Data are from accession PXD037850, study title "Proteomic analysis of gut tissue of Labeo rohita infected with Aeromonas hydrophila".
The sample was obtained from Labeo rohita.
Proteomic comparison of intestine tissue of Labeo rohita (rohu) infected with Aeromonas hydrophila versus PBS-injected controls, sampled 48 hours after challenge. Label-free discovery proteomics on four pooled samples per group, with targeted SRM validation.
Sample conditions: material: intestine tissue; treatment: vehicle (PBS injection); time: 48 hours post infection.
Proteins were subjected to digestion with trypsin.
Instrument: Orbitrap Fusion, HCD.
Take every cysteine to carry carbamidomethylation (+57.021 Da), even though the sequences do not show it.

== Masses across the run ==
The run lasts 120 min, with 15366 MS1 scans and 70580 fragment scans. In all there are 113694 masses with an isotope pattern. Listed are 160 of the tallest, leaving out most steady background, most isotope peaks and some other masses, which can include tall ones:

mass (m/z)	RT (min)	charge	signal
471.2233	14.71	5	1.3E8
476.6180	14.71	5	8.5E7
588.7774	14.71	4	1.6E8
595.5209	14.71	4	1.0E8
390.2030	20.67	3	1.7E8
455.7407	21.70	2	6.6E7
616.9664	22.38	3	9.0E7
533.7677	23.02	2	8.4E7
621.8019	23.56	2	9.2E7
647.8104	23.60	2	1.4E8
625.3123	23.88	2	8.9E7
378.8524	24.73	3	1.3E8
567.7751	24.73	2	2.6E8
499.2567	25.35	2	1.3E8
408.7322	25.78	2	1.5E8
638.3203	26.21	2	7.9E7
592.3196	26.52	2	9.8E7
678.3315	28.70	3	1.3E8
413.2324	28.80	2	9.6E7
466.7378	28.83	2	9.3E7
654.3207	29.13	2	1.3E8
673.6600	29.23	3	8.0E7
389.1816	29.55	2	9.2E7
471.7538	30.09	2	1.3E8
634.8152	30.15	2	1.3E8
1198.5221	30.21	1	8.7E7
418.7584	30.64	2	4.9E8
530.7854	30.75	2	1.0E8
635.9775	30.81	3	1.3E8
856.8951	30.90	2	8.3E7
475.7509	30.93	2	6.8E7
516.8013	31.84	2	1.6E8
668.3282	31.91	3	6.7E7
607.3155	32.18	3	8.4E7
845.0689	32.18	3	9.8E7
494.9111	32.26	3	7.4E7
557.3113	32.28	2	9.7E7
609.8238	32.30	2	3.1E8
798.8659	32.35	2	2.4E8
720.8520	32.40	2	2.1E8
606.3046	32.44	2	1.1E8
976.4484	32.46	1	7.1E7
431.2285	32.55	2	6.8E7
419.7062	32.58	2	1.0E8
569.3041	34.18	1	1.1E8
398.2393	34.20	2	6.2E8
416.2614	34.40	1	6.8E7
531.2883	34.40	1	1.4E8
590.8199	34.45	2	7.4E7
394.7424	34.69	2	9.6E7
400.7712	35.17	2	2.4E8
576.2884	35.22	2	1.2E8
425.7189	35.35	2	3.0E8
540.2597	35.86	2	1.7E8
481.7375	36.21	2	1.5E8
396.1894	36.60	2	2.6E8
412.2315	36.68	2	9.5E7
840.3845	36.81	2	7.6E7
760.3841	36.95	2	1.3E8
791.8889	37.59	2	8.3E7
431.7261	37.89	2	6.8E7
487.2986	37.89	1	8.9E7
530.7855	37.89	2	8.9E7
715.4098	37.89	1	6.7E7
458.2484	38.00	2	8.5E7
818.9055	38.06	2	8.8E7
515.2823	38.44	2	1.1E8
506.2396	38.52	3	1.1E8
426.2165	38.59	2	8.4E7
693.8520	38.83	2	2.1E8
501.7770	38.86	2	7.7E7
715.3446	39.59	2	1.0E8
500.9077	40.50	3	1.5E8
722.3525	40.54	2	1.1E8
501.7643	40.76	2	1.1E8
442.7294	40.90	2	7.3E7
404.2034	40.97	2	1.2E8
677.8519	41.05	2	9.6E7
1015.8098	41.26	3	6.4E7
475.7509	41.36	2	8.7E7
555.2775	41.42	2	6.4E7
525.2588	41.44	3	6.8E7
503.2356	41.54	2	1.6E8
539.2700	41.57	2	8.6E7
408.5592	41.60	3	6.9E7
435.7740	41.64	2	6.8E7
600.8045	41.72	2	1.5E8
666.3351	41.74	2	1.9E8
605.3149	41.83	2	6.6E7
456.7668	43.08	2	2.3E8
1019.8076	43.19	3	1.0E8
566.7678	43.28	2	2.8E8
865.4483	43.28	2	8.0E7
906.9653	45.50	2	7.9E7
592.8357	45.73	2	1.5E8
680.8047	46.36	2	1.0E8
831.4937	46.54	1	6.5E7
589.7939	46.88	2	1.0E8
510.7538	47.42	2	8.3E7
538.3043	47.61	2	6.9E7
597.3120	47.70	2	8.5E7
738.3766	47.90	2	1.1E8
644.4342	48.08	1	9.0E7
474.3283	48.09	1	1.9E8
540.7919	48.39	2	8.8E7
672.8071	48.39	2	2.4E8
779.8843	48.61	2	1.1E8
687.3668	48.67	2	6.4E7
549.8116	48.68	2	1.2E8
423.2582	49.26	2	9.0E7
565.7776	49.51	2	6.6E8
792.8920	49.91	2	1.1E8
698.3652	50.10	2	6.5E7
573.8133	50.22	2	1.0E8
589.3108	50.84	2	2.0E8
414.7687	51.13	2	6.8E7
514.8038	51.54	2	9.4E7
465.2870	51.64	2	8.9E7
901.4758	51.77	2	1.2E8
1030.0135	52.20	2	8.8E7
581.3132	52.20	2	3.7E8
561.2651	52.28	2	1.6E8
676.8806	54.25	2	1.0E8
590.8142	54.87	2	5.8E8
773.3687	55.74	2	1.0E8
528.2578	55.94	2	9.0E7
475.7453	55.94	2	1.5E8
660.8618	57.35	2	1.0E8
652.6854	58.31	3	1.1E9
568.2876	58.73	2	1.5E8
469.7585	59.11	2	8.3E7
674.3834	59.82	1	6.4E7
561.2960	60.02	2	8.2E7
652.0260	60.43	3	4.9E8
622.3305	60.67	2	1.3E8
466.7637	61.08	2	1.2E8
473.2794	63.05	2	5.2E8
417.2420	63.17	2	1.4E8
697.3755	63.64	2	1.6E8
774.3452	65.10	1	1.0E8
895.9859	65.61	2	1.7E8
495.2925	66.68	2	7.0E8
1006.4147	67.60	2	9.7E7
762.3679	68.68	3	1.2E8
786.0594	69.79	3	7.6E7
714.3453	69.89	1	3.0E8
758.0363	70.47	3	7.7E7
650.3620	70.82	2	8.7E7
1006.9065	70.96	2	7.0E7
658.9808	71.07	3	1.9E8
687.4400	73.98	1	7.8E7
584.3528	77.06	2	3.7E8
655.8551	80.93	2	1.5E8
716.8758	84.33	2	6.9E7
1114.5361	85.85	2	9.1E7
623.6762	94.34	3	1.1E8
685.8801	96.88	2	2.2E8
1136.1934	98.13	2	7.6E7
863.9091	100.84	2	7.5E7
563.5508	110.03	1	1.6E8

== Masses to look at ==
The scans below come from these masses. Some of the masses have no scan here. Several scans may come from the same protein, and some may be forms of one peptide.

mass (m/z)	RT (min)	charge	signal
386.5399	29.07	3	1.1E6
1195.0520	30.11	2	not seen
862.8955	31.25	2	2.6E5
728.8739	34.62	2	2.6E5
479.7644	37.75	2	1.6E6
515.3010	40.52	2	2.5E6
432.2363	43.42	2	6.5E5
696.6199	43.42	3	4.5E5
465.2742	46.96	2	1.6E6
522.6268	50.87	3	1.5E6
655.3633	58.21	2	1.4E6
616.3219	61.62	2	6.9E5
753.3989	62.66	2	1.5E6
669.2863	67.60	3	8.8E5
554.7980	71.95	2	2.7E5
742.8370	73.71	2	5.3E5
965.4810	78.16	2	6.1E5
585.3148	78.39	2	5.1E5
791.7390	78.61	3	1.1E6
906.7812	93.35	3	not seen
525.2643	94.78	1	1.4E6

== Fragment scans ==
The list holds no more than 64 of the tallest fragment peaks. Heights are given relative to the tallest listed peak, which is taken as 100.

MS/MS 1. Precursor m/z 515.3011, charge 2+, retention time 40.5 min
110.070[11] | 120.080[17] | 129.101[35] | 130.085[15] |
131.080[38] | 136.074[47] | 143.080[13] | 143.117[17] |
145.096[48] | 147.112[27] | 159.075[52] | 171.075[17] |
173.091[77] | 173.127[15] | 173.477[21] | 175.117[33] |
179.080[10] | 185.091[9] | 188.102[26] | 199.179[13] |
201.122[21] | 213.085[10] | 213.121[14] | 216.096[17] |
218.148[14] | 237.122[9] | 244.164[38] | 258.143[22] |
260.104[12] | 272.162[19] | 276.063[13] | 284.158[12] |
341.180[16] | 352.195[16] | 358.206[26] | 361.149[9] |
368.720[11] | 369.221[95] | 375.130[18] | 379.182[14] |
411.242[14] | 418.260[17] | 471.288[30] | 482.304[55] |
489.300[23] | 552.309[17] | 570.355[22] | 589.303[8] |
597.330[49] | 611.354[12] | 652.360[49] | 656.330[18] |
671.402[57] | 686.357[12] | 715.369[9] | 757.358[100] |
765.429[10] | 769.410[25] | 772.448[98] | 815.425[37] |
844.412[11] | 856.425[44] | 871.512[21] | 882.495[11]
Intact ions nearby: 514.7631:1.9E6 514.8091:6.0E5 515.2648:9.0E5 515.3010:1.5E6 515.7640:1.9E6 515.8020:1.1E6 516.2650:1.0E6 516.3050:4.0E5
Interpretation: SAVTTVINPK 0.99
Protein: Integrin beta (ROHU_036663, A0A498MQ19)
What each peak is: 129.101 y1-18 | 130.085 y1-17 | 131.080 a2 | 147.112 y1 | 159.075 b2 | 244.164 y2 | 258.143 b3 | 341.180 b4-18 | 358.206 y3 | 471.288 y4 | 570.355 y5 | 671.402 y6 | 772.448 y7 | 871.512 y8
Further peaks fit a co-eluting peptide: TAVCDIPPR (2+), giving 173.091 b2 | 175.117 y1 | 369.221 y3 | 482.304 y4 | 597.330 y5 | 757.358 y6 | 856.425 y7

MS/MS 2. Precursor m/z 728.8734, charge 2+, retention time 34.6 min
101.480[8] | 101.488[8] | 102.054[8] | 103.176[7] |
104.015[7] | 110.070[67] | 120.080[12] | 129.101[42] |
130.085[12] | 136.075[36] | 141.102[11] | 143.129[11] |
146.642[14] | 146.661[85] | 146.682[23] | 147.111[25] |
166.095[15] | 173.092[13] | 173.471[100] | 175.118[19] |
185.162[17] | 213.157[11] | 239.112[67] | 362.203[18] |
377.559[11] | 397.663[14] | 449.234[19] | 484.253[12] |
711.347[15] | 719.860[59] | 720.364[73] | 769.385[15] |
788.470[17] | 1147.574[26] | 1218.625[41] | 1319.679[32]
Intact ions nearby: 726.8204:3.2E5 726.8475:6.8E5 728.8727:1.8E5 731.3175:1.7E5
Interpretation: HTAGELQASLSNTK 0.90
Protein: palmitoyl-protein hydrolase (ROHU_014876, A0A498NRZ8)
What each peak is: 102.054 E immonium | 110.070 H immonium | 129.101 y1-18 | 130.085 y1-17 | 147.111 y1 | 173.092 TA internal | 239.112 b2 | 362.203 y3 | 449.234 y4 | 719.860 precursor-18^2+ | 720.364 precursor-17^2+ | 1147.574 y11 | 1218.625 y12 | 1319.679 y13

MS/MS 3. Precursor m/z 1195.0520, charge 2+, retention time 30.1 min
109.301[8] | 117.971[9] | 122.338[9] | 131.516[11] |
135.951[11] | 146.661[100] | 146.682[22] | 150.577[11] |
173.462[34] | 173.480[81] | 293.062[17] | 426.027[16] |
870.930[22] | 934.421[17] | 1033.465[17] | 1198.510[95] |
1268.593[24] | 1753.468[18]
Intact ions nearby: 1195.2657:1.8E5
Interpretation: unknown

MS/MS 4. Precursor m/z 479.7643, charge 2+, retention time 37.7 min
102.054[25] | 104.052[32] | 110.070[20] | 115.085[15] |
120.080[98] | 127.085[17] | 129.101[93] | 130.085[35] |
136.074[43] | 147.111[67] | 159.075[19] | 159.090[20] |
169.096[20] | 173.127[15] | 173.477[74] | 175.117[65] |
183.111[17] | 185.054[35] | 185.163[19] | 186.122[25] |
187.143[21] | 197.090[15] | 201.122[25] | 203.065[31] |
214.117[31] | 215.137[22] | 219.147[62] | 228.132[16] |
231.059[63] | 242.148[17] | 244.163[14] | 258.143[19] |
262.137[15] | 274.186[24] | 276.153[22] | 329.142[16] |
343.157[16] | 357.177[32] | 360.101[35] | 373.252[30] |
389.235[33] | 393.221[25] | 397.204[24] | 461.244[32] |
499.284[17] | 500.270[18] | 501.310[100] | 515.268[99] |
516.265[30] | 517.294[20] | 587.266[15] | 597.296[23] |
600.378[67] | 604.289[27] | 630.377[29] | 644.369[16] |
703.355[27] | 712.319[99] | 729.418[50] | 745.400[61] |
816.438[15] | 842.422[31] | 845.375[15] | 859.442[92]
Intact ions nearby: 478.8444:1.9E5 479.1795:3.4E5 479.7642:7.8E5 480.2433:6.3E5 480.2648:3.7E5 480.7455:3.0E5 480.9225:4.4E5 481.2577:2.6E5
Interpretation: VNDLQLEK 0.99
Protein: Asparagine synthetase [glutamine-hydrolyzing] (H4Q32_005919, A0ABQ8LPR8)
What each peak is: 102.054 E immonium | 129.101 y1-18 | 130.085 y1-17 | 147.111 y1 | 186.122 a2 | 197.090 b2-17 | 214.117 b2 | 258.143 y2-18 | 276.153 y2 | 329.142 b3 | 343.157 NDL internal | 389.235 y3 | 499.284 y4-18 | 500.270 y4-17 | 517.294 y4 | 630.377 y5 | 745.400 y6 | 842.422 y7-17 | 859.442 y7
Further peaks fit a co-eluting peptide: DDEVQVVR (2+), giving 175.117 y1 | 231.059 b2 | 274.186 y2 | 360.101 b3 | 373.252 y3 | 501.310 y4 | 600.378 y5 | 729.418 y6

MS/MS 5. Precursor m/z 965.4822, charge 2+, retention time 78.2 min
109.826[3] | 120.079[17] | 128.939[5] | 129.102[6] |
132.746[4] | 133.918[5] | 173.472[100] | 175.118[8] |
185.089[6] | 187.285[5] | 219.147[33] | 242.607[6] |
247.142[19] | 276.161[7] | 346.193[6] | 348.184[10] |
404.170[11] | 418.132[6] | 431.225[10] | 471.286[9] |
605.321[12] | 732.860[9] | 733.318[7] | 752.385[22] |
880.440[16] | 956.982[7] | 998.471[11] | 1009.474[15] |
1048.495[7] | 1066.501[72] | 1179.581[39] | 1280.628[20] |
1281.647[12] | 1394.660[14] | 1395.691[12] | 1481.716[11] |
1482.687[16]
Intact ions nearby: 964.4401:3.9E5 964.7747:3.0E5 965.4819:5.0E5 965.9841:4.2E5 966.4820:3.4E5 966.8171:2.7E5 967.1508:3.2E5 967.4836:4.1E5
Interpretation: FVTTSNTLGEQFSELTR 0.99
Protein: Inter-alpha-trypsin inhibitor heavy chain H2 (ROHU_013039, A0A498L9R8)
What each peak is: 120.079 F immonium | 175.118 y1 | 219.147 a2 | 247.142 b2 | 276.161 y2 | 348.184 b3 | 431.225 b4-18 | 605.321 y5 | 732.860 y13-17^2+ | 752.385 y6 | 880.440 y7 | 1009.474 y8 | 1048.495 y9-18 | 1066.501 y9 | 1179.581 y10 | 1280.628 y11 | 1394.660 b13-18 | 1481.716 y13

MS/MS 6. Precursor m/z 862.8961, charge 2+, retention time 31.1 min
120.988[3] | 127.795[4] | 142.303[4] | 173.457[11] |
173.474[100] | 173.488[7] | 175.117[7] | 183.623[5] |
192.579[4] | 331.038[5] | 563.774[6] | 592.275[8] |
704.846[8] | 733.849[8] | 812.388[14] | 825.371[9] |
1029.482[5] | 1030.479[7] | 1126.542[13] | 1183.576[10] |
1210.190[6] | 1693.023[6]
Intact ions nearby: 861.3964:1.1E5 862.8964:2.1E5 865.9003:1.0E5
Interpretation: unidentified

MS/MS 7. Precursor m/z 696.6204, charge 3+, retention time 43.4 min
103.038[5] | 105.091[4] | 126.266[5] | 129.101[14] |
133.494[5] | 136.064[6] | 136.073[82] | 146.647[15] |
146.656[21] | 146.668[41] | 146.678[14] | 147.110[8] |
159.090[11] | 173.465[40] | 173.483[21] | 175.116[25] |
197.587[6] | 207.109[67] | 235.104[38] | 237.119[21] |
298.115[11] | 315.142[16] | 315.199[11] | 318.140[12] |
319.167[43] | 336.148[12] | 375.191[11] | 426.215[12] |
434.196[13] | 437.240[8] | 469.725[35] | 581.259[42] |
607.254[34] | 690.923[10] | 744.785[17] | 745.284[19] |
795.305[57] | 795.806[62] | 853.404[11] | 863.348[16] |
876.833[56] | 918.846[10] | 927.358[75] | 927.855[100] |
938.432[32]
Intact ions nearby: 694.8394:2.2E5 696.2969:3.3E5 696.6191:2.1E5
Interpretation: AYTYTCDCSDREEVYR 0.90
Protein: Epidermal retinol dehydrogenase 2 (H4Q32_001100, A0ABQ8MHE2)
What each peak is: 136.073 Y immonium | 175.116 y1 | 207.109 a2 | 235.104 b2 | 318.140 b3-18 | 336.148 b3 | 426.215 y6^2+ | 437.240 y3 | 607.254 y9^2+ | 744.785 y11^2+ | 745.284 y11^2+ 13C | 795.305 y12^2+ | 795.806 y12^2+ 13C | 876.833 y13^2+ | 918.846 y14-17^2+ | 927.358 y14^2+ | 927.855 y14^2+ 13C

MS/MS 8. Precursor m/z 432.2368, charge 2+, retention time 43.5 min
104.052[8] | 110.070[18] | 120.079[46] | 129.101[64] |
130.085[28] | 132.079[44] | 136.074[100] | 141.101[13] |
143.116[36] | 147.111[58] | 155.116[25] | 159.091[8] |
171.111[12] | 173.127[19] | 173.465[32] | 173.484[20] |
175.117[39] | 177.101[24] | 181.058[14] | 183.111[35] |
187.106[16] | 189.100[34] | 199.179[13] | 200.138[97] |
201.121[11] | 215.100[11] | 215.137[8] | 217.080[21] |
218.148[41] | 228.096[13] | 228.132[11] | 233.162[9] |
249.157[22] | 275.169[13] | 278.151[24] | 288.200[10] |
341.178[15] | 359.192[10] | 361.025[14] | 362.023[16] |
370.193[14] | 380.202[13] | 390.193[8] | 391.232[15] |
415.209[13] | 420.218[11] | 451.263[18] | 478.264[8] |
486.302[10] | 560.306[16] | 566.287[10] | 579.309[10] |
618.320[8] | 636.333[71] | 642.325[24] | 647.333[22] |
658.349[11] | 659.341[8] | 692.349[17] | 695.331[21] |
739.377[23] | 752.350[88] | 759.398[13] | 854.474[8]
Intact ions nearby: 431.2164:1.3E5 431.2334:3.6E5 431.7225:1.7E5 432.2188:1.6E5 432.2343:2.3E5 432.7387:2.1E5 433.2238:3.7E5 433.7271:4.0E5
Interpretation: NLGTSLMK 0.99
Protein: Integrin beta (ROHU_036663, A0A498MQ19)
What each peak is: 104.052 M immonium | 129.101 y1-18 | 130.085 y1-17 | 147.111 y1 | 200.138 a2 | 228.132 b2 | 278.151 y2 | 391.232 y3 | 478.264 y4 | 579.309 y5 | 618.320 y6-18 | 636.333 y6

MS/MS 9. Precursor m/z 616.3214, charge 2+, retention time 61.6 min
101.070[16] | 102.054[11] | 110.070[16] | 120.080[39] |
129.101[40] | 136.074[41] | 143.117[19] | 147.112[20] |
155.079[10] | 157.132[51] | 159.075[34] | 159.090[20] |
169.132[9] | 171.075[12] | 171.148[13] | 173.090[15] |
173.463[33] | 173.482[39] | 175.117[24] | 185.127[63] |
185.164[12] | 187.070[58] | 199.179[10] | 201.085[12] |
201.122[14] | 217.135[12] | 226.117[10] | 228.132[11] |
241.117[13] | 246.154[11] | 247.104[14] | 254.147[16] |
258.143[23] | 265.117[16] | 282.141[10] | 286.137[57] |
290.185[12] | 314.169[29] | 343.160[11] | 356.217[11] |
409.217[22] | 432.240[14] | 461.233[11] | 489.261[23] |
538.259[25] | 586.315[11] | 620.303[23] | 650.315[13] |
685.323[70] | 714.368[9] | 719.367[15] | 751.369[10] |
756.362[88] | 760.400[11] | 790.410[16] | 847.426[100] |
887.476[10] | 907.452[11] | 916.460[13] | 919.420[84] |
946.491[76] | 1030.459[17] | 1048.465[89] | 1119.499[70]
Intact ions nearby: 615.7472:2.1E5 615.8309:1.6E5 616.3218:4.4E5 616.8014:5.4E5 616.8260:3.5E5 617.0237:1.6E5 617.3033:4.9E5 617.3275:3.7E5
Interpretation: DAVVGAVMGGVEK 0.99
Protein: palmitoyl-protein hydrolase (ROHU_014876, A0A498NRZ8)
What each peak is: 102.054 E immonium | 129.101 y1-18 | 147.112 y1 | 159.075 a2 | 187.070 b2 | 228.132 VGA internal | 258.143 a3 | 286.137 b3 | 343.160 GGVE internal | 432.240 y4 | 489.261 y5 | 620.303 y6 | 719.367 y7 | 790.410 y8 | 847.426 y9 | 946.491 y10
Further peaks fit a co-eluting peptide: IAEYAFEYAR (2+), giving 175.117 y1 | 185.127 b2 | 246.154 y2 | 314.169 b3 | 409.217 y3 | 538.259 y4 | 685.323 y5 | 756.362 y6 | 919.420 y7 | 1048.465 y8 | 1119.499 y9

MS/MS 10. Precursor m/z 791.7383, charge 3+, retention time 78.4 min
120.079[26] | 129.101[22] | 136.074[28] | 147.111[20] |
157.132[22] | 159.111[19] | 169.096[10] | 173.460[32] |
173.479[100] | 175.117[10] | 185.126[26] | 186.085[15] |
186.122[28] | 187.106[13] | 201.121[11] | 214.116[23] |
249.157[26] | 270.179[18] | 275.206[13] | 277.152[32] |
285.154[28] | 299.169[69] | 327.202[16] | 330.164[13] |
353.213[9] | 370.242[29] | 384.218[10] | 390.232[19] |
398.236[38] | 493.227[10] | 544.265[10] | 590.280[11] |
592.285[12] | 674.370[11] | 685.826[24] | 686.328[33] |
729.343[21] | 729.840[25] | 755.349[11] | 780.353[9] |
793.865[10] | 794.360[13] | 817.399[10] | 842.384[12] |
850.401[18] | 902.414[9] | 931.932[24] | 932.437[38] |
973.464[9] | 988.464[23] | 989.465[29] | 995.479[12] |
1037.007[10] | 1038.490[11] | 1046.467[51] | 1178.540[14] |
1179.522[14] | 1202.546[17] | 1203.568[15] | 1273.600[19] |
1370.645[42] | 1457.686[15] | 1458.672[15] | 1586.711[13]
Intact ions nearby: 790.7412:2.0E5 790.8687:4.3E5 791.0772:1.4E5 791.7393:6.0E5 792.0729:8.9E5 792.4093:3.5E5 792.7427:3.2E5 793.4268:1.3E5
Interpretation: IANVLYLESPAGVGFSYSDDKK 0.99
Protein: Carboxypeptidase (ROHU_028009, A0A498L5Q4)
What each peak is: 120.079 F immonium | 129.101 y1-18 | 136.074 Y immonium | 147.111 y1 | 157.132 a2 | 169.096 PA internal | 185.126 b2 | 186.085 AN internal | 186.122 NV-28 internal | 187.106 y3-17^2+ | 214.116 NV internal | 249.157 LY-28 internal | 275.206 y2 | 277.152 LY internal | 285.154 ANV internal | 299.169 b3 | 327.202 NVL internal | 330.164 LES internal | 370.242 a4 | 390.232 y3 | 398.236 b4 | 493.227 YLES internal | 592.285 y5 | 674.370 b6 | 685.826 y13^2+ | 686.328 y13^2+ 13C | 729.343 y14^2+ | 729.840 y14^2+ 13C | 755.349 y6 | 793.865 y15^2+ | 794.360 y15^2+ 13C | 842.384 y7 | 850.401 y16^2+ | 931.932 y17^2+ | 932.437 y17^2+ 13C | 988.464 y18^2+ | 1046.467 y9 | 1202.546 y11 | 1273.600 y12 | 1370.645 y13 | 1457.686 y14 | 1586.711 y15

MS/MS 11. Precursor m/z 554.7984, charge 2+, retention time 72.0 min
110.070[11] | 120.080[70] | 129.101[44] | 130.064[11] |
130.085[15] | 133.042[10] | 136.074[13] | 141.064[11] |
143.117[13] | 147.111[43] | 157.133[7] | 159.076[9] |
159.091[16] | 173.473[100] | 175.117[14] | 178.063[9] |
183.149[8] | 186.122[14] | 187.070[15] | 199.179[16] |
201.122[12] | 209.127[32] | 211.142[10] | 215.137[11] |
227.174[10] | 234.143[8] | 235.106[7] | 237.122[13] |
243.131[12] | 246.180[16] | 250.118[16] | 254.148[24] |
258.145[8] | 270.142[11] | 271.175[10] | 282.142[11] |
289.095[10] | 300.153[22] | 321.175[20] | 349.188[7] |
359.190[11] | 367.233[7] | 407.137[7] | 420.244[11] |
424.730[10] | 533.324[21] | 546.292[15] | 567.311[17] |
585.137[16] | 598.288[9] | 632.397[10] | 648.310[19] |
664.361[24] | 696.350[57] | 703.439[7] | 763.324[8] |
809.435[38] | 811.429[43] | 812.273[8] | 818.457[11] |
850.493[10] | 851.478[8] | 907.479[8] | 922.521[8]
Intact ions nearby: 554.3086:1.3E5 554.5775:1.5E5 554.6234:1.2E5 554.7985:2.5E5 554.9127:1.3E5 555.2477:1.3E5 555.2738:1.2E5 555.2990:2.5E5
Interpretation: ADLIEFVSSK 0.99
Protein: Malonyl-CoA decarboxylase, mitochondrial (ROHU_022051, A0A498N2K8)
What each peak is: 120.080 F immonium | 129.101 y1-18 | 130.085 y1-17 | 147.111 y1 | 159.076 a2 | 187.070 b2 | 234.143 y2 | 282.142 b3-18 | 300.153 b3 | 321.175 y3 | 420.244 y4 | 567.311 y5 | 696.350 y6 | 809.435 y7 | 922.521 y8

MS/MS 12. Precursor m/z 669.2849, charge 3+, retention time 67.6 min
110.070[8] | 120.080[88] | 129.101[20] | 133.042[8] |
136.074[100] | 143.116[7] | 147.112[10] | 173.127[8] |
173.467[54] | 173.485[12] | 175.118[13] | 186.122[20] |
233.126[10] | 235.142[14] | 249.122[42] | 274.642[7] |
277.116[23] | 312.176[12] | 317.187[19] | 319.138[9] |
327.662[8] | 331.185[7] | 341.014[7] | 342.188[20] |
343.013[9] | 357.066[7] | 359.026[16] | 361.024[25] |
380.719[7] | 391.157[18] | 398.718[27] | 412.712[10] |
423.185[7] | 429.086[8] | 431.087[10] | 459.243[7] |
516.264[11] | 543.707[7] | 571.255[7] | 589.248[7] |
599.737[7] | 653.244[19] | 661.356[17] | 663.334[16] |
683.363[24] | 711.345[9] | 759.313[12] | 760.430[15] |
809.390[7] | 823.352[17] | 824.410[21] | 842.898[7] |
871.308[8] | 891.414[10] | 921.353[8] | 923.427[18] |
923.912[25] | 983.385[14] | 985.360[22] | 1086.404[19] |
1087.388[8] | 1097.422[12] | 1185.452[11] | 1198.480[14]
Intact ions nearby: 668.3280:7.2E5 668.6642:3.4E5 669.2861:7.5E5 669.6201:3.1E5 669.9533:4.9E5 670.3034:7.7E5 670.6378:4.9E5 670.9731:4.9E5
Interpretation: FENVNGFTNCCFGFHR 0.99
Protein: Asparagine synthetase [glutamine-hydrolyzing] (H4Q32_005919, A0ABQ8LPR8)
What each peak is: 110.070 H immonium | 120.080 F immonium | 133.042 C(cam) immonium | 175.118 y1 | 249.122 a2 | 277.116 b2 | 312.176 y2 | 319.138 NGF internal | 391.157 b3 | 459.243 y3 | 516.264 y4 | 599.737 y9^2+ | 663.334 y5 | 823.352 y6 | 983.385 y7 | 1097.422 y8 | 1198.480 y9

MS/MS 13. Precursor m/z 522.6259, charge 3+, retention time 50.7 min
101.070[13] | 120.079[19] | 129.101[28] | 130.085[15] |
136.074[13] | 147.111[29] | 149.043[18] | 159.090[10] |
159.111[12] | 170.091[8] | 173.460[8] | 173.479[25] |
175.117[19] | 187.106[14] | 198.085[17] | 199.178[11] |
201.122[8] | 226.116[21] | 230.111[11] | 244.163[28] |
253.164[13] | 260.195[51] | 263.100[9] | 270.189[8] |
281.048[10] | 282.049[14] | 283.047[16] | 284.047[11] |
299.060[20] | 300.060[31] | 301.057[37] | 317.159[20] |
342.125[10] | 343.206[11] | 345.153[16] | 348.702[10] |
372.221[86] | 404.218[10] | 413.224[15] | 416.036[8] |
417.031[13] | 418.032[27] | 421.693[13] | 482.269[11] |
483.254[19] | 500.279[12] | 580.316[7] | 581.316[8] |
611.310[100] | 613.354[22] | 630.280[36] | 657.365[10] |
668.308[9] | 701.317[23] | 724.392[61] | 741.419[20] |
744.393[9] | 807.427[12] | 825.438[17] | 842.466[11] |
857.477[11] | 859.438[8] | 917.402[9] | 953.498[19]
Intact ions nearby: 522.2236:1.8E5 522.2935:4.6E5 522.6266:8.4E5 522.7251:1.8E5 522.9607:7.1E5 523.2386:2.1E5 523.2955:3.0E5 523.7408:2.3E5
Interpretation: LRPEDITQIQPQK 0.99
Protein: Integrin beta (ROHU_036663, A0A498MQ19)
What each peak is: 101.070 Q immonium | 129.101 y1-18 | 130.085 y1-17 | 147.111 y1 | 175.117 b3-18^2+ | 253.164 b2-17 | 270.189 b2 | 342.125 PED internal | 372.221 y3 | 404.218 b7-18^2+ | 413.224 b7^2+ | 482.269 y4-18 | 483.254 y4-17 | 500.279 y4 | 611.310 b5 | 724.392 b6 | 741.419 y6 | 807.427 b7-18 | 825.438 b7 | 842.466 y7 | 953.498 b8

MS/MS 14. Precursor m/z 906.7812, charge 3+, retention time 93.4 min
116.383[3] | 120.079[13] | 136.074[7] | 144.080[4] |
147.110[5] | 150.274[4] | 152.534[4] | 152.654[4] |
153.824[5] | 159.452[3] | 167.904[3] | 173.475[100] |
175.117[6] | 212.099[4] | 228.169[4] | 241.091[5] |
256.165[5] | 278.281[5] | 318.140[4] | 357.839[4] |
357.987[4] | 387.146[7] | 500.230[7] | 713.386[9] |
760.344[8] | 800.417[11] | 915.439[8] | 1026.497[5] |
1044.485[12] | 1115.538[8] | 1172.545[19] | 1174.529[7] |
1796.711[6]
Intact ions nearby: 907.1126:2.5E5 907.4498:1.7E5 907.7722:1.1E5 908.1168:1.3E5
Interpretation: QEELPYPIQTFSIGAEDSPDAIAAR 0.90
Protein: Asparagine synthetase [glutamine-hydrolyzing] (H4Q32_005919, A0ABQ8LPR8)
What each peak is: 120.079 F immonium | 136.074 Y immonium | 175.117 y1 | 256.165 AIA internal | 387.146 b3 | 500.230 b4 | 713.386 y7 | 760.344 b6 | 800.417 y8 | 915.439 y9 | 1044.485 y10 | 1172.545 y12

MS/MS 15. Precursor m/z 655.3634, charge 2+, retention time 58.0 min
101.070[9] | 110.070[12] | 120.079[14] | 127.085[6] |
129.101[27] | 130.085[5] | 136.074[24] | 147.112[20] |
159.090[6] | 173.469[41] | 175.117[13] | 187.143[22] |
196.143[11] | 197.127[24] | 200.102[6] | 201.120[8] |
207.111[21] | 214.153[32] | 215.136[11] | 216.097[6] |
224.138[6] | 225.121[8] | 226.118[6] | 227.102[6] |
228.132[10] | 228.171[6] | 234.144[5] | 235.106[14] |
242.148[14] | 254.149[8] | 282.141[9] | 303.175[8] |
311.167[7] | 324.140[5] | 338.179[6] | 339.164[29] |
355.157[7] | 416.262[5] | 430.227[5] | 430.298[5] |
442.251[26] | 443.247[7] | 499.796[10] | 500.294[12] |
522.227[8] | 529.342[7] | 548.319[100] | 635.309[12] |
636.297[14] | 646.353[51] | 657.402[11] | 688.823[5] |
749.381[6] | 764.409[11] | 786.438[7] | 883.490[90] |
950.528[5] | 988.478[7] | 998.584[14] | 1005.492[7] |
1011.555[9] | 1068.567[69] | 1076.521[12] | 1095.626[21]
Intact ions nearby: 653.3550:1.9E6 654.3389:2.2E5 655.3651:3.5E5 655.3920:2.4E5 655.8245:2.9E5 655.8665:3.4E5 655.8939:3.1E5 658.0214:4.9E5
Interpretation: QLGGAPEQLLQR 0.99
Protein: palmitoyl-protein hydrolase (ROHU_014876, A0A498NRZ8)
What each peak is: 101.070 a1 | 175.117 y1 | 214.153 a2 | 224.138 b2-18 | 225.121 b2-17 | 226.118 GAP internal | 227.102 PE internal | 228.132 LGG internal | 242.148 b2 | 282.141 b3-17 | 303.175 y2 | 338.179 b4-18 | 339.164 b4-17 | 355.157 PEQ internal | 416.262 y3 | 442.251 y7^2+ | 529.342 y4 | 635.309 b7-18 | 636.297 b7-17 | 646.353 precursor-18^2+ | 657.402 y5 | 786.438 y6 | 883.490 y7 | 1011.555 y9 | 1068.567 y10

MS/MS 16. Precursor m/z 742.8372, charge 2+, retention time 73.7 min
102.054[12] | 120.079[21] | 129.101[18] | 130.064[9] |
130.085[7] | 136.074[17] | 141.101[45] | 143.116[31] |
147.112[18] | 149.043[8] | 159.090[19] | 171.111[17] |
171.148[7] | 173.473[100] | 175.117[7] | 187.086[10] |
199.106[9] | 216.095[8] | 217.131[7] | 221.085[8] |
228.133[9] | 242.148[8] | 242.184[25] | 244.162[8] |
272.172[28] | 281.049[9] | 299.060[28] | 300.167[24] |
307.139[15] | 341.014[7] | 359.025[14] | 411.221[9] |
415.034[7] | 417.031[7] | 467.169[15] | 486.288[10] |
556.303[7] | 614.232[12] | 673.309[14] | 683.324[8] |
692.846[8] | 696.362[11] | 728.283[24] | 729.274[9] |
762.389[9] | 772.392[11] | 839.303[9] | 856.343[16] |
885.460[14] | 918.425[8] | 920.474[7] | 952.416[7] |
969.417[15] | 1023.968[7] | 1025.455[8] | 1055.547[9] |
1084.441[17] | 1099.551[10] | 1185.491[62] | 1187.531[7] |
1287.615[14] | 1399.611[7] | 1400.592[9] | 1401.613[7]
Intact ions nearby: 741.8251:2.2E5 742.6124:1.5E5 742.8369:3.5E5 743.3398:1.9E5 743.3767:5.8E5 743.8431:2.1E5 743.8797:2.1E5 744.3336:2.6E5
Interpretation: LWTDLQNFCCK 0.99
Protein: Carboxypeptidase (ROHU_028009, A0A498L5Q4)
What each peak is: 120.079 F immonium | 129.101 y1-18 | 130.085 y1-17 | 147.112 y1 | 159.090 W immonium | 272.172 a2 | 300.167 b2 | 307.139 y2 | 467.169 y3 | 614.232 y4 | 728.283 y5 | 839.303 y6-17 | 856.343 y6 | 969.417 y7 | 1084.441 y8 | 1185.491 y9
Further peaks fit a co-eluting peptide: TPTSDVLVFDYTK (2+), giving 199.106 b2 | 411.221 y3 | 673.309 y5 | 885.460 y7 | 1099.551 y9

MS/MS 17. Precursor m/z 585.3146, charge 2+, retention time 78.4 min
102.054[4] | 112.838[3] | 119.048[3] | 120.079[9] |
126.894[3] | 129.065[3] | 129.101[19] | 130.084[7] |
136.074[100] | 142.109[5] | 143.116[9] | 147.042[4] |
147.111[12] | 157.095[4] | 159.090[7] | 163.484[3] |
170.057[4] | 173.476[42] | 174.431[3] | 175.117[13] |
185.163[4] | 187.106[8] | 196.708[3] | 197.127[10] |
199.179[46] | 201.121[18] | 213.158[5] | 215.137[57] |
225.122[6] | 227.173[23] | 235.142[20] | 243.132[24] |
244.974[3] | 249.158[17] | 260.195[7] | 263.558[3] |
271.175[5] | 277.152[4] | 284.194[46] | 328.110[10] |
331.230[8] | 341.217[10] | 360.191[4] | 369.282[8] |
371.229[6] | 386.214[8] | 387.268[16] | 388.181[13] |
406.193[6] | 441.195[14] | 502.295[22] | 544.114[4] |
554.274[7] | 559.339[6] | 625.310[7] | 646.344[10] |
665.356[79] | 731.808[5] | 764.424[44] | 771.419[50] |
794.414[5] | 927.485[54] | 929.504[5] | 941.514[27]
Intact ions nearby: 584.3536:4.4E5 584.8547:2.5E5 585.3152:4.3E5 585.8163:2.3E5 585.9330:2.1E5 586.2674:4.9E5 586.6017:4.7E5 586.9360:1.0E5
Interpretation: ELYVYDVLR 0.99
Protein: Asparagine synthetase [glutamine-hydrolyzing] (H4Q32_005919, A0ABQ8LPR8)
What each peak is: 102.054 a1 | 136.074 Y immonium | 175.117 y1 | 185.163 VL-28 internal | 213.158 VL internal | 215.137 a2 | 225.122 b2-18 | 243.132 b2 | 249.158 LY-28 internal | 271.175 y2-17 | 277.152 LY internal | 387.268 y3 | 388.181 b3-18 | 406.193 b3 | 502.295 y4 | 665.356 y5 | 764.424 y6 | 927.485 y7
Further peaks fit a co-eluting peptide: IIGIPDDIIAK (2+), giving 147.111 y1 | 227.173 b2 | 284.194 b3 | 331.230 y3 | 559.339 y5 | 771.419 y7

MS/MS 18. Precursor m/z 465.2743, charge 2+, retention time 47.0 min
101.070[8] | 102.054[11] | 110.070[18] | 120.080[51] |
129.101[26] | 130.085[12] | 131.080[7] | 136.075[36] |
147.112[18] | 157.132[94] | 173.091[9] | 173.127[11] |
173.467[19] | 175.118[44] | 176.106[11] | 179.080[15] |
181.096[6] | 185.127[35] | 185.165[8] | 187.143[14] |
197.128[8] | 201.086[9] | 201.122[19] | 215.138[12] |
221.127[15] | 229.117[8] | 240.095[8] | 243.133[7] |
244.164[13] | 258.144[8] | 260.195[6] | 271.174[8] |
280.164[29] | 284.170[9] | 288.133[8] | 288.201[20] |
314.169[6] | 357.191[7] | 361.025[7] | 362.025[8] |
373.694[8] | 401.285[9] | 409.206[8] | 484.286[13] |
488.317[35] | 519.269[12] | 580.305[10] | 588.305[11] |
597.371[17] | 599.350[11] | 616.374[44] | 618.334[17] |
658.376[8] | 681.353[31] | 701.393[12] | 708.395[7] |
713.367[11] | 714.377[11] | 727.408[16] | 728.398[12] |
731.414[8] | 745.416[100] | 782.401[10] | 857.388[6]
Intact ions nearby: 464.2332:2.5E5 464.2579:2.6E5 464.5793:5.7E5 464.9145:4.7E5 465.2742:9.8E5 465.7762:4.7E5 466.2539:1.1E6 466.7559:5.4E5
Interpretation: ALEQSLIR 0.99
Protein: palmitoyl-protein hydrolase (ROHU_014876, A0A498NRZ8)
What each peak is: 101.070 Q immonium | 102.054 E immonium | 157.132 a2 | 175.118 y1 | 185.127 b2 | 271.174 y2-17 | 288.201 y2 | 314.169 b3 | 401.285 y3 | 488.317 y4 | 599.350 y5-17 | 616.374 y5 | 727.408 y6-18 | 745.416 y6

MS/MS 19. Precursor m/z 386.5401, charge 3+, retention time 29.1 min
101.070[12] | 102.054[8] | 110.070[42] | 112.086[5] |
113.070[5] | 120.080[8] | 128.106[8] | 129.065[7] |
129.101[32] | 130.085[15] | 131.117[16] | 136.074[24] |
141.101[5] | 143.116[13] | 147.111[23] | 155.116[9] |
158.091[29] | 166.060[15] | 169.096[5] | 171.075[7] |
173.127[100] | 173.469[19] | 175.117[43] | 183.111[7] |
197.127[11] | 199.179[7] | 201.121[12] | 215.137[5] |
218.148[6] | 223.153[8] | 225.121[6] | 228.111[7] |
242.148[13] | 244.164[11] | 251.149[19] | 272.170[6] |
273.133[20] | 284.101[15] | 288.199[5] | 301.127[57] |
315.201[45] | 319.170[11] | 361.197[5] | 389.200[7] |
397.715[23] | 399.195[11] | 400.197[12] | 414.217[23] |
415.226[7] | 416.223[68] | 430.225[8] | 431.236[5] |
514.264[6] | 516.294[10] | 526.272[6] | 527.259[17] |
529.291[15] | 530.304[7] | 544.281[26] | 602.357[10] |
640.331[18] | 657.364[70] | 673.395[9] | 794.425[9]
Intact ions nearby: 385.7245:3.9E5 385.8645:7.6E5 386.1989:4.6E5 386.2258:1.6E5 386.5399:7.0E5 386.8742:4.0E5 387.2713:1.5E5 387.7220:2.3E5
Interpretation: TVYHLQPSGR 0.99
Protein: S-adenosylmethionine synthase (ROHU_021979, A0A498MSY9)
What each peak is: 101.070 Q immonium | 110.070 H immonium | 112.086 R-17 immonium | 136.074 Y immonium | 158.091 y1-17 | 173.127 a2 | 175.117 y1 | 183.111 b2-18 | 201.121 b2 | 223.153 HL-28 internal | 242.148 LQ internal | 251.149 HL internal | 273.133 YH-28 internal | 301.127 YH internal | 319.170 y3 | 389.200 y7-17^2+ | 397.715 y7^2+ | 399.195 y4-17 | 400.197 VYH internal | 416.223 y4 | 526.272 y5-18 | 527.259 y5-17 | 544.281 y5 | 640.331 y6-17 | 657.364 y6 | 794.425 y7

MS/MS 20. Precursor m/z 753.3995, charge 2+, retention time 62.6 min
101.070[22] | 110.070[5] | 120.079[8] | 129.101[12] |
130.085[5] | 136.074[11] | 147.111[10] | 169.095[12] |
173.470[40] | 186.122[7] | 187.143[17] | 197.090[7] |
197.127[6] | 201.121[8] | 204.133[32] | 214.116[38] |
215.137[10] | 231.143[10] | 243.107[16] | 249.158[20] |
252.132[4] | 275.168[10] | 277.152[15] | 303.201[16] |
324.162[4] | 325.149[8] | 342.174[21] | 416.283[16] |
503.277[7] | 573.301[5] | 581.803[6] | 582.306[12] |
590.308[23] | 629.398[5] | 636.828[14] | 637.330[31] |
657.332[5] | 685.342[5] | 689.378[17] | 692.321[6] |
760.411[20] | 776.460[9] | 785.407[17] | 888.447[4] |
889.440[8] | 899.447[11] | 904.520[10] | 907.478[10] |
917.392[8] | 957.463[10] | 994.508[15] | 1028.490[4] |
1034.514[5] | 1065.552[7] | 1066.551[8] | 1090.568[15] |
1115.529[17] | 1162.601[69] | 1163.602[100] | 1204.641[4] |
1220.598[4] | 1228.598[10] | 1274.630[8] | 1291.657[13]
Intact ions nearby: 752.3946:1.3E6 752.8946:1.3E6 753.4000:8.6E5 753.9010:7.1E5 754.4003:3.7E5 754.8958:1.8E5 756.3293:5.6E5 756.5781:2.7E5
Interpretation: LTSNGEQFNVLVGK 0.99
Protein: Integrin beta (ROHU_036663, A0A498MQ19)
What each peak is: 101.070 Q immonium | 120.079 F immonium | 129.101 y1-18 | 130.085 y1-17 | 147.111 y1 | 186.122 y2-18 | 187.143 a2 | 197.127 b2-18 | 204.133 y2 | 215.137 b2 | 303.201 y3 | 416.283 y4 | 629.398 y6 | 637.330 y12-18^2+ | 776.460 y7 | 904.520 y8 | 1274.630 y12-17 | 1291.657 y12

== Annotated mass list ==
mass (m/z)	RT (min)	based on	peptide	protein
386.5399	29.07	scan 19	TVYHLQPSGR	S-adenosylmethionine synthase (A0A498MSY9)
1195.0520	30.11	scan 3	unlabelled	-
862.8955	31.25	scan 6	unlabelled	-
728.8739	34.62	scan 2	HTAGELQASLSNTK	palmitoyl-protein hydrolase (A0A498NRZ8)
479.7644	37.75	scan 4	VNDLQLEK	Asparagine synthetase [glutamine-hydrolyzing] (A0ABQ8LPR8)
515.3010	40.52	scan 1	SAVTTVINPK	Integrin beta (A0A498MQ19)
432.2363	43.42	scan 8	NLGTSLMK	Integrin beta (A0A498MQ19)
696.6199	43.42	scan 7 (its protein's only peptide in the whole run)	AYTYTCDCSDREEVYR	Epidermal retinol dehydrogenase 2 (A0ABQ8MHE2) (rests on one peptide)
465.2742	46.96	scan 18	ALEQSLIR	palmitoyl-protein hydrolase (A0A498NRZ8)
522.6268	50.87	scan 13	LRPEDITQIQPQK	Integrin beta (A0A498MQ19)
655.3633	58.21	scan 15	QLGGAPEQLLQR	palmitoyl-protein hydrolase (A0A498NRZ8)
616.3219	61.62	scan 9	DAVVGAVMGGVEK	palmitoyl-protein hydrolase (A0A498NRZ8)
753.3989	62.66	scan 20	LTSNGEQFNVLVGK	Integrin beta (A0A498MQ19)
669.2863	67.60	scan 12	FENVNGFTNCCFGFHR	Asparagine synthetase [glutamine-hydrolyzing] (A0ABQ8LPR8)
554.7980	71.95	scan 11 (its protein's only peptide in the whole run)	ADLIEFVSSK	Malonyl-CoA decarboxylase, mitochondrial (A0A498N2K8) (rests on one peptide)
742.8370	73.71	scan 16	LWTDLQNFCCK	Carboxypeptidase (A0A498L5Q4)
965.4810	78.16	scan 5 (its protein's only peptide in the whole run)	FVTTSNTLGEQFSELTR	Inter-alpha-trypsin inhibitor heavy chain H2 (A0A498L9R8) (rests on one peptide)
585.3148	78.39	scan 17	ELYVYDVLR	Asparagine synthetase [glutamine-hydrolyzing] (A0ABQ8LPR8)
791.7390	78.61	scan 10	IANVLYLESPAGVGFSYSDDKK	Carboxypeptidase (A0A498L5Q4)
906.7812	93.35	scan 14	QEELPYPIQTFSIGAEDSPDAIAAR	Asparagine synthetase [glutamine-hydrolyzing] (A0ABQ8LPR8)
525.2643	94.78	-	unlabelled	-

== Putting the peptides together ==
- Scans 1, 8, 13 and 20: 4 peptides of Integrin beta (ROHU_036663, A0A498MQ19). These scans cover residues 1068-1080, 1126-1133, 1187-1200 and 1747-1756 of its 1760 residues.
- Scans 2, 9, 15 and 18: 4 peptides of palmitoyl-protein hydrolase (ROHU_014876, A0A498NRZ8). These scans cover residues 133-145, 229-236, 271-282 and 353-366 of its 928 residues.
- Scans 4, 12, 14 and 17: 4 peptides of Asparagine synthetase [glutamine-hydrolyzing] (H4Q32_005919, A0ABQ8LPR8). These scans cover residues 34-49, 189-213, 309-317 and 406-413 of its 474 residues.
- Scans 10 and 16: 2 peptides of Carboxypeptidase (ROHU_028009, A0A498L5Q4). These scans cover residues 109-130 and 221-231 of its 471 residues.